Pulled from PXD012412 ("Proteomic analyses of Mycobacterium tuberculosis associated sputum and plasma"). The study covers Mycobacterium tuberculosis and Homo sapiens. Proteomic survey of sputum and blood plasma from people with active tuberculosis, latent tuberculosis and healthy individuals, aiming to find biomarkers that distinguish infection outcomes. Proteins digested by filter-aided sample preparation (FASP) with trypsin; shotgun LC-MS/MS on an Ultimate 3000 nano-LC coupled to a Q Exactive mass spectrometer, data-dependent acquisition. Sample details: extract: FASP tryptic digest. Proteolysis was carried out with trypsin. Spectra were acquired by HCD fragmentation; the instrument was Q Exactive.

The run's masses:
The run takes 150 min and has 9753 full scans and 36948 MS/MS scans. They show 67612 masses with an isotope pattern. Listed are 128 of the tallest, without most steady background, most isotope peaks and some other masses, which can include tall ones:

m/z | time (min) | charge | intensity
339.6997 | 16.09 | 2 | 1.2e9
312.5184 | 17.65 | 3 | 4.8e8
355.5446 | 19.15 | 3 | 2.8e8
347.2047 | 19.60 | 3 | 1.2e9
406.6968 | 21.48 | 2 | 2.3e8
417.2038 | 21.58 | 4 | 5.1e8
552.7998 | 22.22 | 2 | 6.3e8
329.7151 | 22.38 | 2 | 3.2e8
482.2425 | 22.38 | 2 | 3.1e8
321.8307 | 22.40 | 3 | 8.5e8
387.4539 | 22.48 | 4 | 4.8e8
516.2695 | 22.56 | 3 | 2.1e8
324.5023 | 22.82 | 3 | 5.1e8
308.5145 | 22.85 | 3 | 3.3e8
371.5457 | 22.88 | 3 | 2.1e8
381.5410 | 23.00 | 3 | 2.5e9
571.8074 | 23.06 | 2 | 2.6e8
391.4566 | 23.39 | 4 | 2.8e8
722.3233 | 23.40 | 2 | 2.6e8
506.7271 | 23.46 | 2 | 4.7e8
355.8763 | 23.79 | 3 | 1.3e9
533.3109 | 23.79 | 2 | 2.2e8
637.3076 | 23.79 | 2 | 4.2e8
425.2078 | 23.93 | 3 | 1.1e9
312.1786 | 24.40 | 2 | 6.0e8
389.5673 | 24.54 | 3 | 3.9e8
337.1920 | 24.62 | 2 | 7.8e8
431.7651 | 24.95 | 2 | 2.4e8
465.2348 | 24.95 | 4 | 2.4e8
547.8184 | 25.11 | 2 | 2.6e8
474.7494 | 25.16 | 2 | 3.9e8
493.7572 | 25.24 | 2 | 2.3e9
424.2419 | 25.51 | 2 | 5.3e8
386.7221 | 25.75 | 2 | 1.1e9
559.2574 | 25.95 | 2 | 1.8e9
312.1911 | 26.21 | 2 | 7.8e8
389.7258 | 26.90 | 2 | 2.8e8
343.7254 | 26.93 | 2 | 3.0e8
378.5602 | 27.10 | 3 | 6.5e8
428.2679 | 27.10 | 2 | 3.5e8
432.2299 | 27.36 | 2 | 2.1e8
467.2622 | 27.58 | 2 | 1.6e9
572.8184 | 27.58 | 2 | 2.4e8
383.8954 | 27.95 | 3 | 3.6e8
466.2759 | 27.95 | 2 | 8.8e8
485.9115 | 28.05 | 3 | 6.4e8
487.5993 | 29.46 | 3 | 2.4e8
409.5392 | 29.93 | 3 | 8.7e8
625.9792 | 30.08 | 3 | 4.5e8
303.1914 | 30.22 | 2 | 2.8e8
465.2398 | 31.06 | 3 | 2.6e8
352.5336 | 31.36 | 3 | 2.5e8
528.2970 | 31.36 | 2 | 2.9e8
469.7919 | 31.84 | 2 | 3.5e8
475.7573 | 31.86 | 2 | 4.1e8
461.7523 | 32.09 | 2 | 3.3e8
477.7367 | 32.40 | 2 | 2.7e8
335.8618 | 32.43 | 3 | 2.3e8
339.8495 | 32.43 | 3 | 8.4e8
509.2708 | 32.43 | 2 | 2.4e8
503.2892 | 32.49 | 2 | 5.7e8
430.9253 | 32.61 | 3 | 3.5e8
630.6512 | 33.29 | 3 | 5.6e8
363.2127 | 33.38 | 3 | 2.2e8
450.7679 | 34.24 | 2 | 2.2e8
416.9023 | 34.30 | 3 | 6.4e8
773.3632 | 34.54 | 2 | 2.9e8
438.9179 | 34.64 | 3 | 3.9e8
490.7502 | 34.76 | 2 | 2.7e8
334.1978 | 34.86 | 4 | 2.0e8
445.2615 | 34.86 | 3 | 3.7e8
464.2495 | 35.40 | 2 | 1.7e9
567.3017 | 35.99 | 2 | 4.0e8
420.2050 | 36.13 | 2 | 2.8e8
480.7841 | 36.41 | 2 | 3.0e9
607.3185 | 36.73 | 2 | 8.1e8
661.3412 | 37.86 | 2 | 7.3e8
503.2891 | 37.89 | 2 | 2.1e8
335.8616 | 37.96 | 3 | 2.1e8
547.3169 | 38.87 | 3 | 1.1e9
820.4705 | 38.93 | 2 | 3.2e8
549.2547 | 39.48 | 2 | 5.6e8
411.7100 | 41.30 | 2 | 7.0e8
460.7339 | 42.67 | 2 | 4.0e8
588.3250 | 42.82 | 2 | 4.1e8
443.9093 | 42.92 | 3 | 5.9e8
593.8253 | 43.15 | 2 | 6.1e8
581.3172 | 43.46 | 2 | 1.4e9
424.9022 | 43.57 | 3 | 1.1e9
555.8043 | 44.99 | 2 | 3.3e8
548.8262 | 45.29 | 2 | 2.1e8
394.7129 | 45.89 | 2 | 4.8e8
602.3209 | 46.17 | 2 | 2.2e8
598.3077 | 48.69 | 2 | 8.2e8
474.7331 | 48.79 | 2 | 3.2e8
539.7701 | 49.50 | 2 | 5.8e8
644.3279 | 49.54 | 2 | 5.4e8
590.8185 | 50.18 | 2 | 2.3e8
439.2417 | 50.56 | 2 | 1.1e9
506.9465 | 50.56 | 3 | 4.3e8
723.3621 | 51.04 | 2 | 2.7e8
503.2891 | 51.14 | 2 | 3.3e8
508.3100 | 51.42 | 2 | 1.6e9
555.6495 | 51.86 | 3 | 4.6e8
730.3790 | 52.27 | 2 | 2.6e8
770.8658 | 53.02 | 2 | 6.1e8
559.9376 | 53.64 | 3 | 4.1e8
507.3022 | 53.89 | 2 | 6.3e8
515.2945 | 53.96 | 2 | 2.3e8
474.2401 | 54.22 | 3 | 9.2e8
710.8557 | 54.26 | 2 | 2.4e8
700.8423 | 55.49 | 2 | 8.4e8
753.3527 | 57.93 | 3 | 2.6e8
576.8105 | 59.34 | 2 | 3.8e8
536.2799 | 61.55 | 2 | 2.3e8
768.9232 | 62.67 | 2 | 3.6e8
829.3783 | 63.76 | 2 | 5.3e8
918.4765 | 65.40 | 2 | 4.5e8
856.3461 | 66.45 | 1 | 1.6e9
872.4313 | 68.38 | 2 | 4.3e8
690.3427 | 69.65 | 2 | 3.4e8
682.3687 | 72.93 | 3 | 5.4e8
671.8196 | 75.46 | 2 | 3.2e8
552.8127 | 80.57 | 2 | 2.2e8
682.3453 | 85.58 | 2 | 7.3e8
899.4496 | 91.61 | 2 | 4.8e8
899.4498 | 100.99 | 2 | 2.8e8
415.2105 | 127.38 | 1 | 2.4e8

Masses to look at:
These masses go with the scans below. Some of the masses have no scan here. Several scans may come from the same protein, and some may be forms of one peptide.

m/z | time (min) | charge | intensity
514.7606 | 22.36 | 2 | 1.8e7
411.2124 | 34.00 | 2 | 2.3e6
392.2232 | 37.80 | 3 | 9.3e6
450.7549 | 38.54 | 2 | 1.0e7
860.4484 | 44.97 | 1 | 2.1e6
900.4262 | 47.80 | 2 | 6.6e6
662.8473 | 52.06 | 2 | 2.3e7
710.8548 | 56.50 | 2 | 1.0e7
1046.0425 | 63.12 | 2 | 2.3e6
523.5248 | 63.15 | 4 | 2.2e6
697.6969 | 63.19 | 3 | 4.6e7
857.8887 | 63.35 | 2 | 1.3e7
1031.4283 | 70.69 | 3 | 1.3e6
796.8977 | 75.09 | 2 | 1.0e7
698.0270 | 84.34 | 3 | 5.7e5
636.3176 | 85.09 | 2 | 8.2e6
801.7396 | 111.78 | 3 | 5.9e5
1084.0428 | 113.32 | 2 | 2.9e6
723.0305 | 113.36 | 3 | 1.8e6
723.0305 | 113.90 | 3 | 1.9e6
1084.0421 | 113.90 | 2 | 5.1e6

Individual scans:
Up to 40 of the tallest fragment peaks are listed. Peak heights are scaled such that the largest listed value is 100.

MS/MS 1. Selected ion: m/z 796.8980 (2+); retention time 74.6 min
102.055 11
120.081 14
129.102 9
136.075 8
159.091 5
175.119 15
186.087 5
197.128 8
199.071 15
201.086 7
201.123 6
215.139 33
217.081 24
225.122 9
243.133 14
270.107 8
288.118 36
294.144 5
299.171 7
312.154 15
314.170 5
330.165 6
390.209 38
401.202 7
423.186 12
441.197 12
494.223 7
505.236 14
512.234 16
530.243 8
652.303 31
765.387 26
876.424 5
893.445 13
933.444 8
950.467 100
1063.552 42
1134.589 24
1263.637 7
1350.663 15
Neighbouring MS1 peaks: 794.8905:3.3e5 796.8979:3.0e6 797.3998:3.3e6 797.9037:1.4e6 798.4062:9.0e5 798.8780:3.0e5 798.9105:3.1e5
Interpreted peaks: 175.119 is y1+ +R, 390.209 is y3+ +SQ, 505.236 is y4+ +D, 652.303 is y5+ +F, 765.387 is y6+ +I, 893.445 is y7+ +Q, 950.467 is y8+ +G, 1063.552 is y9+ +L, 1134.589 is y10+ +A, 1263.637 is y11+ +E, 1350.663 is y12+ +S, 243.133 is b2+ +EL, 330.165 is b3+ +S, 530.243 is b5+ +EA, 876.424 is y7-NH3+, 933.444 is y8-NH3+, 225.122 is b2-H2O+, 312.154 is b3-H2O+, 441.197 is b4-H2O+, 512.234 is b5-H2O+, 102.055 is a1+, 215.139 is a2+, 186.087 is int GQ, 199.071 is int SE-H2O, 201.086 is int EA, 201.123 is int LS, 217.081 is int SE, 270.107 is int SEA-H2O, 288.118 is int SEA, 299.171 is int LGQ, 314.170 is int EAL, 401.202 is int LSEA, 120.081 is imm F
Peptide: ELSEALGQIFDSQR (confident, 99%)
Protein: Galectin-3-binding protein (LGALS3BP, Q08380)

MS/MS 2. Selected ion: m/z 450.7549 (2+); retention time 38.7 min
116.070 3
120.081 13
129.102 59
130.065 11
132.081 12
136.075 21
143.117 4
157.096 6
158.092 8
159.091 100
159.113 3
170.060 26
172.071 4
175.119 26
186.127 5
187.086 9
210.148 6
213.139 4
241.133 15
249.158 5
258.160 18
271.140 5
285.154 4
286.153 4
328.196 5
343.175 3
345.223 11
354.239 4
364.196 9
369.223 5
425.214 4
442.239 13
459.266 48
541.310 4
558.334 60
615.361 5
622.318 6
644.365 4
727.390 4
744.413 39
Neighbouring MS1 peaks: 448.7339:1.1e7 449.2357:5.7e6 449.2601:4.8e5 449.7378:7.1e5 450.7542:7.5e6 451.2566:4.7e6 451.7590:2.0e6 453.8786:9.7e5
Interpreted peaks: 175.119 is y1+ +R, 345.223 is y3+ +GL, 459.266 is y4+ +N, 558.334 is y5+ +V, 744.413 is y6+ +W, 157.096 is b2+ +GV, 343.175 is b3+ +W, 442.239 is b4+ +V, 158.092 is y1-NH3+, 328.196 is y3-NH3+, 541.310 is y5-NH3+, 727.390 is y6-NH3+, 364.196 is y6-NH3++, 129.102 is a2+, 172.071 is int NG, 258.160 is int VW-CO, 271.140 is int VNG, 285.154 is int NGL, 286.153 is int VW, 159.091 is imm W
Peptide: GVWVNGLR (confident, 99%)
Protein: IgGFc-binding protein (FCGBP, Q9Y6R7)

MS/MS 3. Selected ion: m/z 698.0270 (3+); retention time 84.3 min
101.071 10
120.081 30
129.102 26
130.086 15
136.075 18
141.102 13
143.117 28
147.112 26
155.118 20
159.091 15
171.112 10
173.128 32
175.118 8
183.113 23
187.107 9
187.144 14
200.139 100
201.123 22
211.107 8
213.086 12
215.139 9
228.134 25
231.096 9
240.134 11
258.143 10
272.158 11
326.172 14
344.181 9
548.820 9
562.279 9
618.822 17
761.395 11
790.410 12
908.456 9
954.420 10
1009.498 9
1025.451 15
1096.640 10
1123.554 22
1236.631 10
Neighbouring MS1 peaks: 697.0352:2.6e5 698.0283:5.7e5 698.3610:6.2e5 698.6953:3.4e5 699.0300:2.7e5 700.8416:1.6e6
Interpreted peaks: 147.112 is y1+ +K, 761.395 is y6+, 908.456 is y7+ +F, 1009.498 is y8+ +T, 1123.554 is y9+ +N, 562.279 is y9++, 1236.631 is y10+ +I, 618.822 is y10++, 790.410 is y13++ +ETI, 129.102 is y1-H2O+, 130.086 is y1-NH3+, 326.172 is int IET-H2O, 344.181 is int IET, 101.071 is imm Q, 120.081 is imm F, 136.075 is imm Y
Peptide: ERNIETIINTFHQYSVK (fairly confident, 90%)
Protein: Protein S100-A9 (S100A9, P06702)

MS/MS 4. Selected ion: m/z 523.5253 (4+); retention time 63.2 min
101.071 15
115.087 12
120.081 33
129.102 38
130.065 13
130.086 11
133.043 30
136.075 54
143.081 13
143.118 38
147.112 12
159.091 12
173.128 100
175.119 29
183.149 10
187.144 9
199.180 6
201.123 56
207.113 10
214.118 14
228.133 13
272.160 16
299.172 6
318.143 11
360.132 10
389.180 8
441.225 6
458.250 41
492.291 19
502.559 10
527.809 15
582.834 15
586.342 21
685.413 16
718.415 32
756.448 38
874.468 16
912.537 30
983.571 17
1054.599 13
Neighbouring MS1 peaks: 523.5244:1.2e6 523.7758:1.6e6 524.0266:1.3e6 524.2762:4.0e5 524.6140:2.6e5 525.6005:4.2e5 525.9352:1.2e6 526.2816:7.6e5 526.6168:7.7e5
Interpreted peaks: 175.119 is y1+ +R, 458.250 is y3+ +PW, 586.342 is y4+ +K, 685.413 is y5+ +V, 756.448 is y6+ +A, 912.537 is y8+ +GV, 983.571 is y9+ +A, 492.291 is y9++, 1054.599 is y10+ +A, 527.809 is y10++, 201.123 is b2+ +SL, 272.160 is b3+ +A, 441.225 is y3-NH3+, 173.128 is a2+, 115.087 is int AA-CO, 143.081 is int AA, 228.133 is int AGV, 299.172 is int AAGV, 360.132 is int AC[Carbamidomethyl]Q, 101.071 is imm Q, 133.043 is imm C(cam), 136.075 is imm Y, 159.091 is imm W
Peptide: SLAAYTAAC[Carbamidomethyl]QAAGVAVKPWR (confident, 99%)
Protein: IgGFc-binding protein (FCGBP, Q9Y6R7)

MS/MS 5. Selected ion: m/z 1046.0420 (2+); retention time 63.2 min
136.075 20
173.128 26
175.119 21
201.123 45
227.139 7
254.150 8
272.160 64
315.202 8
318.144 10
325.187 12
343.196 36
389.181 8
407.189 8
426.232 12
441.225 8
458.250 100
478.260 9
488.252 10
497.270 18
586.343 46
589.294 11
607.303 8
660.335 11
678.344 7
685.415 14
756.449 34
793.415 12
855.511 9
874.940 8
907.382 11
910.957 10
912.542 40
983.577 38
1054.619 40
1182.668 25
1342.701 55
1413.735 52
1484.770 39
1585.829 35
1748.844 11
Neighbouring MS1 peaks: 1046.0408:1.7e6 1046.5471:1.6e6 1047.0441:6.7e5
The same neutral mass as scan 4, at another charge and at about the same time. The peaks in common include scan 4's y1+, y3+, y4+, y5+, y6+, y8+, y9+ and y10+.
Interpreted peaks: 175.119 is y1+ +R, 458.250 is y3+ +PW, 586.343 is y4+ +K, 685.415 is y5+ +V, 756.449 is y6+ +A, 855.511 is y7+ +V, 912.542 is y8+ +G, 983.577 is y9+ +A, 1054.619 is y10+ +A, 1182.668 is y11+ +Q, 1342.701 is y12+ +C[Carbamidomethyl], 1413.735 is y13+ +A, 1484.770 is y14+ +A, 1585.829 is y15+ +T, 793.415 is y15++, 874.940 is y16++ +Y, 201.123 is b2+ +SL, 272.160 is b3+ +A, 343.196 is b4+ +A, 607.303 is b6+ +YT, 678.344 is b7+ +A, 441.225 is y3-NH3+, 254.150 is b3-H2O+, 325.187 is b4-H2O+, 488.252 is b5-H2O+, 589.294 is b6-H2O+, 660.335 is b7-H2O+, 173.128 is a2+, 315.202 is a4+, 407.189 is int AAYT, 136.075 is imm Y
Peptide: SLAAYTAAC[Carbamidomethyl]QAAGVAVKPWR (confident, 99%)
Protein: IgGFc-binding protein (FCGBP, Q9Y6R7)

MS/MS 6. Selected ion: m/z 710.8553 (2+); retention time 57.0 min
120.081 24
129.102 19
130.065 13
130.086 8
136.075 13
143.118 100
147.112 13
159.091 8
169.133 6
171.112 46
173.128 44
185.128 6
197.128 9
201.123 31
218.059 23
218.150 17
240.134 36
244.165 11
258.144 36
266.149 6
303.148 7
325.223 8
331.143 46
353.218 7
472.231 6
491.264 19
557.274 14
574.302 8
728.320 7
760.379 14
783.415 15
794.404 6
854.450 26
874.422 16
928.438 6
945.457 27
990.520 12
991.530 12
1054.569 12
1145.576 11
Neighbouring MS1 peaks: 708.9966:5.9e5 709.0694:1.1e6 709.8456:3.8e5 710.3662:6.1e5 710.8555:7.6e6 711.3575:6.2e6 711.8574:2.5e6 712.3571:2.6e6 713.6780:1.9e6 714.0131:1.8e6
Interpreted peaks: 147.112 is y1+ +K, 991.530 is y11+, 129.102 is y1-H2O+, 130.086 is y1-NH3+
Peptide: KGDEGPPGDPGLPGK (tentative, 50%); KAGAASADM[Oxidation]AAELAK (doubtful, 15%); none of these (doubtful, 35%)
Protein: Collagen alpha-1(VII) chain (COL7A1, Q02388), if the peptide is right

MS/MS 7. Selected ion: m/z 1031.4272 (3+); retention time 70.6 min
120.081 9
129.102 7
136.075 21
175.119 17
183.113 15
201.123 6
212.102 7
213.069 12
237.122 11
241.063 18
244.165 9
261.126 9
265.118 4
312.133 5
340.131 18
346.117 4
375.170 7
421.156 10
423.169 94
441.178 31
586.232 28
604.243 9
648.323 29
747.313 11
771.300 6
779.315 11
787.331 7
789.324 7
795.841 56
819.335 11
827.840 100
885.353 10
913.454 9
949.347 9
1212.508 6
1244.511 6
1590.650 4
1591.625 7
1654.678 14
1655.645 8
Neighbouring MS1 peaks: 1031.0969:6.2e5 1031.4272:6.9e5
Interpreted peaks: 175.119 is y1+ +R, 648.323 is y5+, 779.315 is y12++, 1654.678 is y13+ +P, 827.840 is y13++, 885.353 is y14++ +N[Deamidated], 747.313 is y12-CH4SO++, 795.841 is y13-CH4SO++, 819.335 is y13-NH3++, 789.324 is b7-NH3+, 949.347 is b8-NH3+, 346.117 is int GQC[Carbamidomethyl], 120.081 is imm F, 136.075 is imm Y
Peptide: C[Carbamidomethyl]PVTYGQC[Carbamidomethyl]LMLN[Deamidated]PPNFC[Carbamidomethyl]EM[Oxidation]DGQC[Carbamidomethyl]KR (tentative, 55%); none of these (tentative, 45%)
Protein: Antileukoproteinase (SLPI, P03973), if the peptide is right

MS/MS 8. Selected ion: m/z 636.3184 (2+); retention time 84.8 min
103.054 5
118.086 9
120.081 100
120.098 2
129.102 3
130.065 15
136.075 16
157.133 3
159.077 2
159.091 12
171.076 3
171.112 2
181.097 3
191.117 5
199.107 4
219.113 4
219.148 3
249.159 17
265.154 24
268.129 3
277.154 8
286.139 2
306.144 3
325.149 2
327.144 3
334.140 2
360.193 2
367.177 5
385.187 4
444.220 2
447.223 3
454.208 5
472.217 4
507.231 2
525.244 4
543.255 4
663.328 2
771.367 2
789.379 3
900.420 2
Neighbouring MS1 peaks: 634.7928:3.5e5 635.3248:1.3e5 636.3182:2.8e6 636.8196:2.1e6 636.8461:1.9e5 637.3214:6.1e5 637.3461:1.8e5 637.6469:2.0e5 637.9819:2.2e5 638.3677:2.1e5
Interpreted peaks: 118.086 is y1+ +V, 265.154 is y2+ +F, 277.154 is b2+ +IY, 663.328 is b6+, 789.379 is y7-H2O+, 360.193 is b3-H2O+, 447.223 is b4-H2O+, 249.159 is a2+, 159.077 is int SA, 171.112 is int PT-CO, 181.097 is int PT-H2O, 191.117 is int AF-CO, 199.107 is int PT, 219.113 is int AF, 268.129 is int TSP-H2O, 286.139 is int TSP, 306.144 is int SAF, 367.177 is int PTW-H2O, 385.187 is int PTW, 472.217 is int SPTW, 543.255 is int PTWSA, 120.081 is imm F, 136.075 is imm Y, 159.091 is imm W
Peptide: IYTSPTWSAFV (tentative, 60%); none of these (tentative, 40%)
Protein: Galectin-3-binding protein (LGALS3BP, Q08380), if the peptide is right

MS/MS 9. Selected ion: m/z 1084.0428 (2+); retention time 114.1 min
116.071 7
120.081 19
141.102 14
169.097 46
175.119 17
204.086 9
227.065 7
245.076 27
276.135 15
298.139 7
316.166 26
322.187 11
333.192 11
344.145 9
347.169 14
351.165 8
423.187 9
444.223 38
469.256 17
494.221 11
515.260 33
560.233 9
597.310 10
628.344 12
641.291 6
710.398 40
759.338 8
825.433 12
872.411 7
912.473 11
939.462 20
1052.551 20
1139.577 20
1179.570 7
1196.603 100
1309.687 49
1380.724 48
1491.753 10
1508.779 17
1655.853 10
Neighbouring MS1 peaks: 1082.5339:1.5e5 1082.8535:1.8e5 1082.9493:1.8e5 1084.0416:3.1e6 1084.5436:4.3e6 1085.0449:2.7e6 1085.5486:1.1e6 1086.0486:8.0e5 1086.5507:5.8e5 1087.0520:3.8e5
Interpreted peaks: 175.119 is y1+ +R, 322.187 is y2+ +F, 469.256 is y3+ +F, 597.310 is y4+ +Q, 710.398 is y5+ +L, 939.462 is y7+ +ND, 1052.551 is y8+ +L, 1139.577 is y9+ +S, 1196.603 is y10+ +G, 1309.687 is y11+ +L, 1380.724 is y12+ +A, 1508.779 is y13+ +Q, 1655.853 is y14+ +F, 912.473 is y16++ +PA, 245.076 is b2+ +ED, 344.145 is b3+ +V, 1179.570 is y10-NH3+, 1491.753 is y13-NH3+, 227.065 is b2-H2O+, 423.187 is b4-H2O+, 494.221 is b5-H2O+, 641.291 is b6-H2O+, 141.102 is int PA-CO, 169.097 is int PA, 276.135 is int FQ, 316.166 is int PAF, 347.169 is int AFQ, 444.223 is int PAFQ, 515.260 is int PAFQA, 628.344 is int PAFQAL, 120.081 is imm F
Peptide: EDVPAFQALGSLNDLQFFR (confident, 99%)
Protein: Zinc-alpha-2-glycoprotein (AZGP1, P25311)

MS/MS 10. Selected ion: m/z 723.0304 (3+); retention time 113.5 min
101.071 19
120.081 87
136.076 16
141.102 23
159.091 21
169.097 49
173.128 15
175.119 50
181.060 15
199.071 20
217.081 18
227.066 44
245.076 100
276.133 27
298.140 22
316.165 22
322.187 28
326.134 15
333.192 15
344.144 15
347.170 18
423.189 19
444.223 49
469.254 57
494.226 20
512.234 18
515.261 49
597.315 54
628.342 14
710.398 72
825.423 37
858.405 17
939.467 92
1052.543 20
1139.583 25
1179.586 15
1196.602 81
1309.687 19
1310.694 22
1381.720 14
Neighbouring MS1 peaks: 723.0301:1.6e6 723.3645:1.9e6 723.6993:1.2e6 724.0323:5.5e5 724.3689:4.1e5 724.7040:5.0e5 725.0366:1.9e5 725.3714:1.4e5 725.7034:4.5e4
The same neutral mass as scan 9, at another charge. The peaks in common include scan 9's y3+, y4+, y5+, y7+, y8+, y9+, y10+ and y11+.
Interpreted peaks: 175.119 is y1+ +R, 322.187 is y2+ +F, 469.254 is y3+ +F, 597.315 is y4+ +Q, 710.398 is y5+ +L, 825.423 is y6+ +D, 939.467 is y7+ +N, 1052.543 is y8+ +L, 1139.583 is y9+ +S, 1196.602 is y10+ +G, 1309.687 is y11+ +L, 245.076 is b2+ +ED, 344.144 is b3+ +V, 512.234 is b5+ +PA, 858.405 is b8+ +FQA, 1179.586 is y10-NH3+, 227.066 is b2-H2O+, 326.134 is b3-H2O+, 423.189 is b4-H2O+, 494.226 is b5-H2O+, 217.081 is a2+, 141.102 is int PA-CO, 169.097 is int PA, 276.133 is int FQ, 316.165 is int PAF, 347.170 is int AFQ, 444.223 is int PAFQ, 515.261 is int PAFQA, 628.342 is int PAFQAL, 101.071 is imm Q, 120.081 is imm F, 1310.694 is y11+ isotope
Peptide: EDVPAFQALGSLNDLQFFR (confident, 99%)
Protein: Zinc-alpha-2-glycoprotein (AZGP1, P25311)

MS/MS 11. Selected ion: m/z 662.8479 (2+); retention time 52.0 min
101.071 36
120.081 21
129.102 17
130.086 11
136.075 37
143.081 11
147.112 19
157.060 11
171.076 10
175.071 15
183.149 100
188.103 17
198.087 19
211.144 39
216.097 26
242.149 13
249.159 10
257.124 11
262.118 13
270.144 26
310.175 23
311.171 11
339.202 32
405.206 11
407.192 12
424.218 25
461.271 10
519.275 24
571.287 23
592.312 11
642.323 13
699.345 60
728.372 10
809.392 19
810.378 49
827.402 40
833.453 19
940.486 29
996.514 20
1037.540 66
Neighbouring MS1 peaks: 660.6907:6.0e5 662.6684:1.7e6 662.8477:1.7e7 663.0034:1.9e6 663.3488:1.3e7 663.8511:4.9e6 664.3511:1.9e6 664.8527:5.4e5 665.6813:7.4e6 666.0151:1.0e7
Interpreted peaks: 147.112 is y1+ +K, 461.271 is y4+ +NSL, 592.312 is y5+ +M, 833.453 is y7+ +LQ, 996.514 is y8+ +Y, 216.097 is b2+ +NT, 129.102 is y1-H2O+, 130.086 is y1-NH3+, 198.087 is b2-H2O+, 311.171 is b3-H2O+, 188.103 is a2+, 101.071 is imm Q, 136.075 is imm Y
Peptide: NTLYLQMNSLK (confident, 99%)
Protein: Immunoglobulin heavy variable 3-15 (IGHV3-15, A0A0B4J1V0)

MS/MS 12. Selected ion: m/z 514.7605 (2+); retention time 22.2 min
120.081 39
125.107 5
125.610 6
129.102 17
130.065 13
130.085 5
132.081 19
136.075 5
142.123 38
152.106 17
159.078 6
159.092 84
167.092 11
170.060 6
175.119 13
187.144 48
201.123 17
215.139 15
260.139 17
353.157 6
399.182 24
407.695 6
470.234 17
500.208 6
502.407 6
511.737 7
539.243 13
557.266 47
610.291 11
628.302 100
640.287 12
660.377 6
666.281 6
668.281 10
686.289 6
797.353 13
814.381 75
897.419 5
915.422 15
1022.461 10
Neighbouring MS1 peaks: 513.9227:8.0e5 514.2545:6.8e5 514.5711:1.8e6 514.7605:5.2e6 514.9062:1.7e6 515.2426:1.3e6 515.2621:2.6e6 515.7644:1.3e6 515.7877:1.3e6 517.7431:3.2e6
Interpreted peaks: 470.234 is y3+ +H[Carbamidomethyl]EK, 557.266 is y4+ +S, 628.302 is y5+ +A, 814.381 is y6+ +W, 407.695 is y6++, 915.422 is y7+ +T, 215.139 is b2+ +LT, 129.102 is y1-H2O+, 130.085 is y1-NH3+, 610.291 is y5-H2O+, 797.353 is y6-NH3+, 399.182 is y6-NH3++, 897.419 is y7-H2O+, 187.144 is a2+, 159.078 is int AS, 353.157 is int ASH[Carbamidomethyl], 159.092 is imm W
Peptide: LTWASH[Carbamidomethyl]EK (tentative, 55%); LTWASHE[Carbamidomethyl]K (doubtful, 20%); none of these (doubtful, 25%)
Protein: Protein S100-A9 (S100A9, P06702), if the peptide is right

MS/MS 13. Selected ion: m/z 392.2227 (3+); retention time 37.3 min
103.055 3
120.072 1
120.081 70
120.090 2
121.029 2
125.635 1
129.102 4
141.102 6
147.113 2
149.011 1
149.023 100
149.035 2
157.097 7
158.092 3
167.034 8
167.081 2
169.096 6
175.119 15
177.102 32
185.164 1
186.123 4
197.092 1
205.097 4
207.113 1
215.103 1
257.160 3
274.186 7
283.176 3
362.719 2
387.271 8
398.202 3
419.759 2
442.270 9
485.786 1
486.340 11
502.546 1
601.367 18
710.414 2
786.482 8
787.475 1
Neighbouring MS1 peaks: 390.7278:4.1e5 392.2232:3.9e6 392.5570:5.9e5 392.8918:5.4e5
Interpreted peaks: 175.119 is y1+ +R, 274.186 is y2+ +V, 387.271 is y3+ +L, 486.340 is y4+ +V, 601.367 is y5+ +D, 786.482 is y6+ +K[Carbamidomethyl], 442.270 is y7++ +P, 485.786 is y8++ +S, 205.097 is b2+ +GF, 158.092 is y1-NH3+, 257.160 is y2-NH3+, 177.102 is a2+, 215.103 is int DV, 283.176 is int PK[Carbamidomethyl], 398.202 is int PK[Carbamidomethyl]D, 120.081 is imm F
Peptide: GFSPK[Carbamidomethyl]DVLVR (leaning, 75%); none of these (doubtful, 25%)
Protein: Immunoglobulin alpha-2 heavy chain (P0DOX2) (or a close relative), if the peptide is right

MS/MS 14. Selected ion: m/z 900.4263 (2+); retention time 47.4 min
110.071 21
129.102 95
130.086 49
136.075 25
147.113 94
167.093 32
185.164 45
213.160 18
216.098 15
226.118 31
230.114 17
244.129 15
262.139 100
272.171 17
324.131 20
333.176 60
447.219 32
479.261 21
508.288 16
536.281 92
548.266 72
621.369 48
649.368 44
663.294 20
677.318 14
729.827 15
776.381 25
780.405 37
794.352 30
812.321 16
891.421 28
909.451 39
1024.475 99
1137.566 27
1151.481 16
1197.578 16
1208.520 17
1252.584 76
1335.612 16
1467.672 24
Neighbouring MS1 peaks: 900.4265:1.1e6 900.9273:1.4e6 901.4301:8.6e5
Interpreted peaks: 147.113 is y1+ +K, 262.139 is y2+ +D, 333.176 is y3+ +A, 447.219 is y4+ +N, 548.266 is y5+ +T, 663.294 is y6+ +D, 776.381 is y7+ +L, 1151.481 is y10+ +MED, 729.827 is y12++ +H[Carbamidomethyl]I, 794.352 is y13++ +E, 213.160 is b2+ +VI, 536.281 is b4+ +EH[Carbamidomethyl], 649.368 is b5+ +I, 780.405 is b6+ +M, 909.451 is b7+ +E, 1024.475 is b8+ +D, 1137.566 is b9+ +L, 1252.584 is b10+ +D, 677.318 is b11++ +T, 1467.672 is b12+ +N, 129.102 is y1-H2O+, 130.086 is y1-NH3+, 244.129 is y2-H2O+, 1335.612 is b11-H2O+, 185.164 is a2+, 508.288 is a4+, 621.369 is a5+, 216.098 is int TN, 324.131 is int EH[Carbamidomethyl], 110.071 is imm H
Peptide: VIEH[Carbamidomethyl]IMEDLDTNADK (leaning, 75%); none of these (doubtful, 25%)
Protein: Protein S100-A9 (S100A9, P06702), if the peptide is right

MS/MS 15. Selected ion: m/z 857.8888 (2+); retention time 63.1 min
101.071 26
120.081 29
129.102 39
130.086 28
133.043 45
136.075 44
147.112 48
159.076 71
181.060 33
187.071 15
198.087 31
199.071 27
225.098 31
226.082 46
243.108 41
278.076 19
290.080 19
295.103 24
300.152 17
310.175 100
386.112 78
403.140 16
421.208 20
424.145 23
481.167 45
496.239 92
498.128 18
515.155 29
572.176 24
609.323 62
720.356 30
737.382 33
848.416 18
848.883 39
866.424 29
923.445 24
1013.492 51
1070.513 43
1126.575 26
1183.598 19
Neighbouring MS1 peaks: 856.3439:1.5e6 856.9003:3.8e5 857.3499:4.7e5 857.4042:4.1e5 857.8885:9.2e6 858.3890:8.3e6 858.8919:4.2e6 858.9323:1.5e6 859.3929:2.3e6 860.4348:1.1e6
Interpreted peaks: 147.112 is y1+ +K, 310.175 is y2+ +Y, 496.239 is y4+ +GE, 609.323 is y5+ +L, 737.382 is y6+ +Q, 866.424 is y7+ +E, 1013.492 is y8+ +F, 1126.575 is y9+ +L, 243.108 is b2+ +QN, 403.140 is b3+ +C[Carbamidomethyl], 129.102 is y1-H2O+, 130.086 is y1-NH3+, 421.208 is y3-H2O+, 720.356 is y6-NH3+, 848.416 is y7-H2O+, 225.098 is b2-H2O+, 226.082 is b2-NH3+, 386.112 is b3-NH3+, 572.176 is b4-NH3+, 101.071 is a1+, 848.883 is p-H2O++, 159.076 is int GE-CO, 187.071 is int GE, 300.152 is int E[Carbamidomethyl]L, 120.081 is imm F, 133.043 is imm C(cam), 136.075 is imm Y
Peptide: QNC[Carbamidomethyl]E[Carbamidomethyl]LFEQLGEYK (leaning, 65%); QNC[Carbamidomethyl]ELFE[Carbamidomethyl]QLGEYK (doubtful, 10%); none of these (doubtful, 25%)
Protein: Albumin (ALB, P02768), if the peptide is right

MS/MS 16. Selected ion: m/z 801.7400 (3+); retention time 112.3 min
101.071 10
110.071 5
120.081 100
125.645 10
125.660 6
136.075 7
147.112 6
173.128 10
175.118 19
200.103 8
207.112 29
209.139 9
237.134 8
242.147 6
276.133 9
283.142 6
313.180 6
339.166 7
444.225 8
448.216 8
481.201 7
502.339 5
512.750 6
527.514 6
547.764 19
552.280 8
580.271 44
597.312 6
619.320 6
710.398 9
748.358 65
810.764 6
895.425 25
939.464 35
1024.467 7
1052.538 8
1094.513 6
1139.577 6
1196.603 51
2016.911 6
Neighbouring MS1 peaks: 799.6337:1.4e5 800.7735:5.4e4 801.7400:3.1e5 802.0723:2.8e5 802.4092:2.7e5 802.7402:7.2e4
Compared with scan 9, the neutral mass is about 236.13 Da heavier. Shared peaks include that scan's y1+, y4+, y5+, y7+, y8+, y9+ and y10+. Moved by the same mass: scan 9's b2+ to 481.201 (b4+ here), b3+ to 580.271 (b5+ here).
Interpreted peaks: 175.118 is y1+ +R, 597.312 is y4+ +QFF, 710.398 is y5+ +L, 939.464 is y7+ +ND, 1052.538 is y8+ +L, 1139.577 is y9+ +S, 1196.603 is y10+ +G, 237.134 is b2+ +HV, 481.201 is b4+ +ED, 580.271 is b5+ +V, 339.166 is b6++ +P, 748.358 is b7+ +A, 895.425 is b8+ +F, 448.216 is b8++, 1094.513 is b10+ +QA, 547.764 is b10++, 209.139 is a2+, 552.280 is a5+, 200.103 is int QA, 242.147 is int LQ, 276.133 is int FQ, 444.225 is int PAFQ, 101.071 is imm Q, 110.071 is imm H, 120.081 is imm F
Peptide: HVEDVPAFQALGSLNDLQFFR (confident, 99%)
Protein: Zinc-alpha-2-glycoprotein (AZGP1, P25311)

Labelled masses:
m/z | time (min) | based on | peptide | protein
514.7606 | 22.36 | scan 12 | LTWASH[Carbamidomethyl]EK (uncertain) | S100A9, if the peptide is right
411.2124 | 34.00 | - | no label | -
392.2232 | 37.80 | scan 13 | GFSPK[Carbamidomethyl]DVLVR (uncertain) | Immunoglobulin alpha-2 heavy chain (P0DOX2) (or a close relative), if the peptide is right
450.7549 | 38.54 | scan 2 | GVWVNGLR | FCGBP
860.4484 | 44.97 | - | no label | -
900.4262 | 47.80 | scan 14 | VIEH[Carbamidomethyl]IMEDLDTNADK (uncertain) | S100A9, if the peptide is right
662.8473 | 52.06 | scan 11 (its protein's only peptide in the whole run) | NTLYLQMNSLK | IGHV3-15 (rests on one peptide)
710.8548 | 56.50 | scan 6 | KGDEGPPGDPGLPGK (uncertain) | COL7A1, if the peptide is right
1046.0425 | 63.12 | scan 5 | SLAAYTAAC[Carbamidomethyl]QAAGVAVKPWR | FCGBP
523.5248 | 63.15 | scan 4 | SLAAYTAAC[Carbamidomethyl]QAAGVAVKPWR | FCGBP
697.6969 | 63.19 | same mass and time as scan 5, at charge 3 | SLAAYTAAC[Carbamidomethyl]QAAGVAVKPWR | FCGBP
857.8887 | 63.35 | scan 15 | QNC[Carbamidomethyl]E[Carbamidomethyl]LFEQLGEYK (uncertain) | ALB, if the peptide is right
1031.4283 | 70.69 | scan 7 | C[Carbamidomethyl]PVTYGQC[Carbamidomethyl]LMLN[Deamidated]PPNFC[Carbamidomethyl]EM[Oxidation]DGQC[Carbamidomethyl]KR (uncertain) | SLPI, if the peptide is right
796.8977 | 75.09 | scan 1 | ELSEALGQIFDSQR | LGALS3BP
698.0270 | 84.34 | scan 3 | ERNIETIINTFHQYSVK | S100A9
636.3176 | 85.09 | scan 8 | IYTSPTWSAFV (uncertain) | LGALS3BP, if the peptide is right
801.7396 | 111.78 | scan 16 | HVEDVPAFQALGSLNDLQFFR | AZGP1
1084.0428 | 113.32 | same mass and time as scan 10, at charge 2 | EDVPAFQALGSLNDLQFFR | AZGP1
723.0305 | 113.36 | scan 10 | EDVPAFQALGSLNDLQFFR | AZGP1
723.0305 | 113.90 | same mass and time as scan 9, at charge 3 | EDVPAFQALGSLNDLQFFR | AZGP1
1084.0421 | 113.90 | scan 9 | EDVPAFQALGSLNDLQFFR | AZGP1

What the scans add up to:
- Scans 2, 4 and 5: 2 peptides of IgGFc-binding protein (FCGBP, Q9Y6R7). These scans cover residues 5093-5112 and 5310-5317 of its 5405 residues.
- Scans 9, 10 and 16: 2 peptides of Zinc-alpha-2-glycoprotein (AZGP1, P25311). These scans cover residues 40-60 of its 298 residues.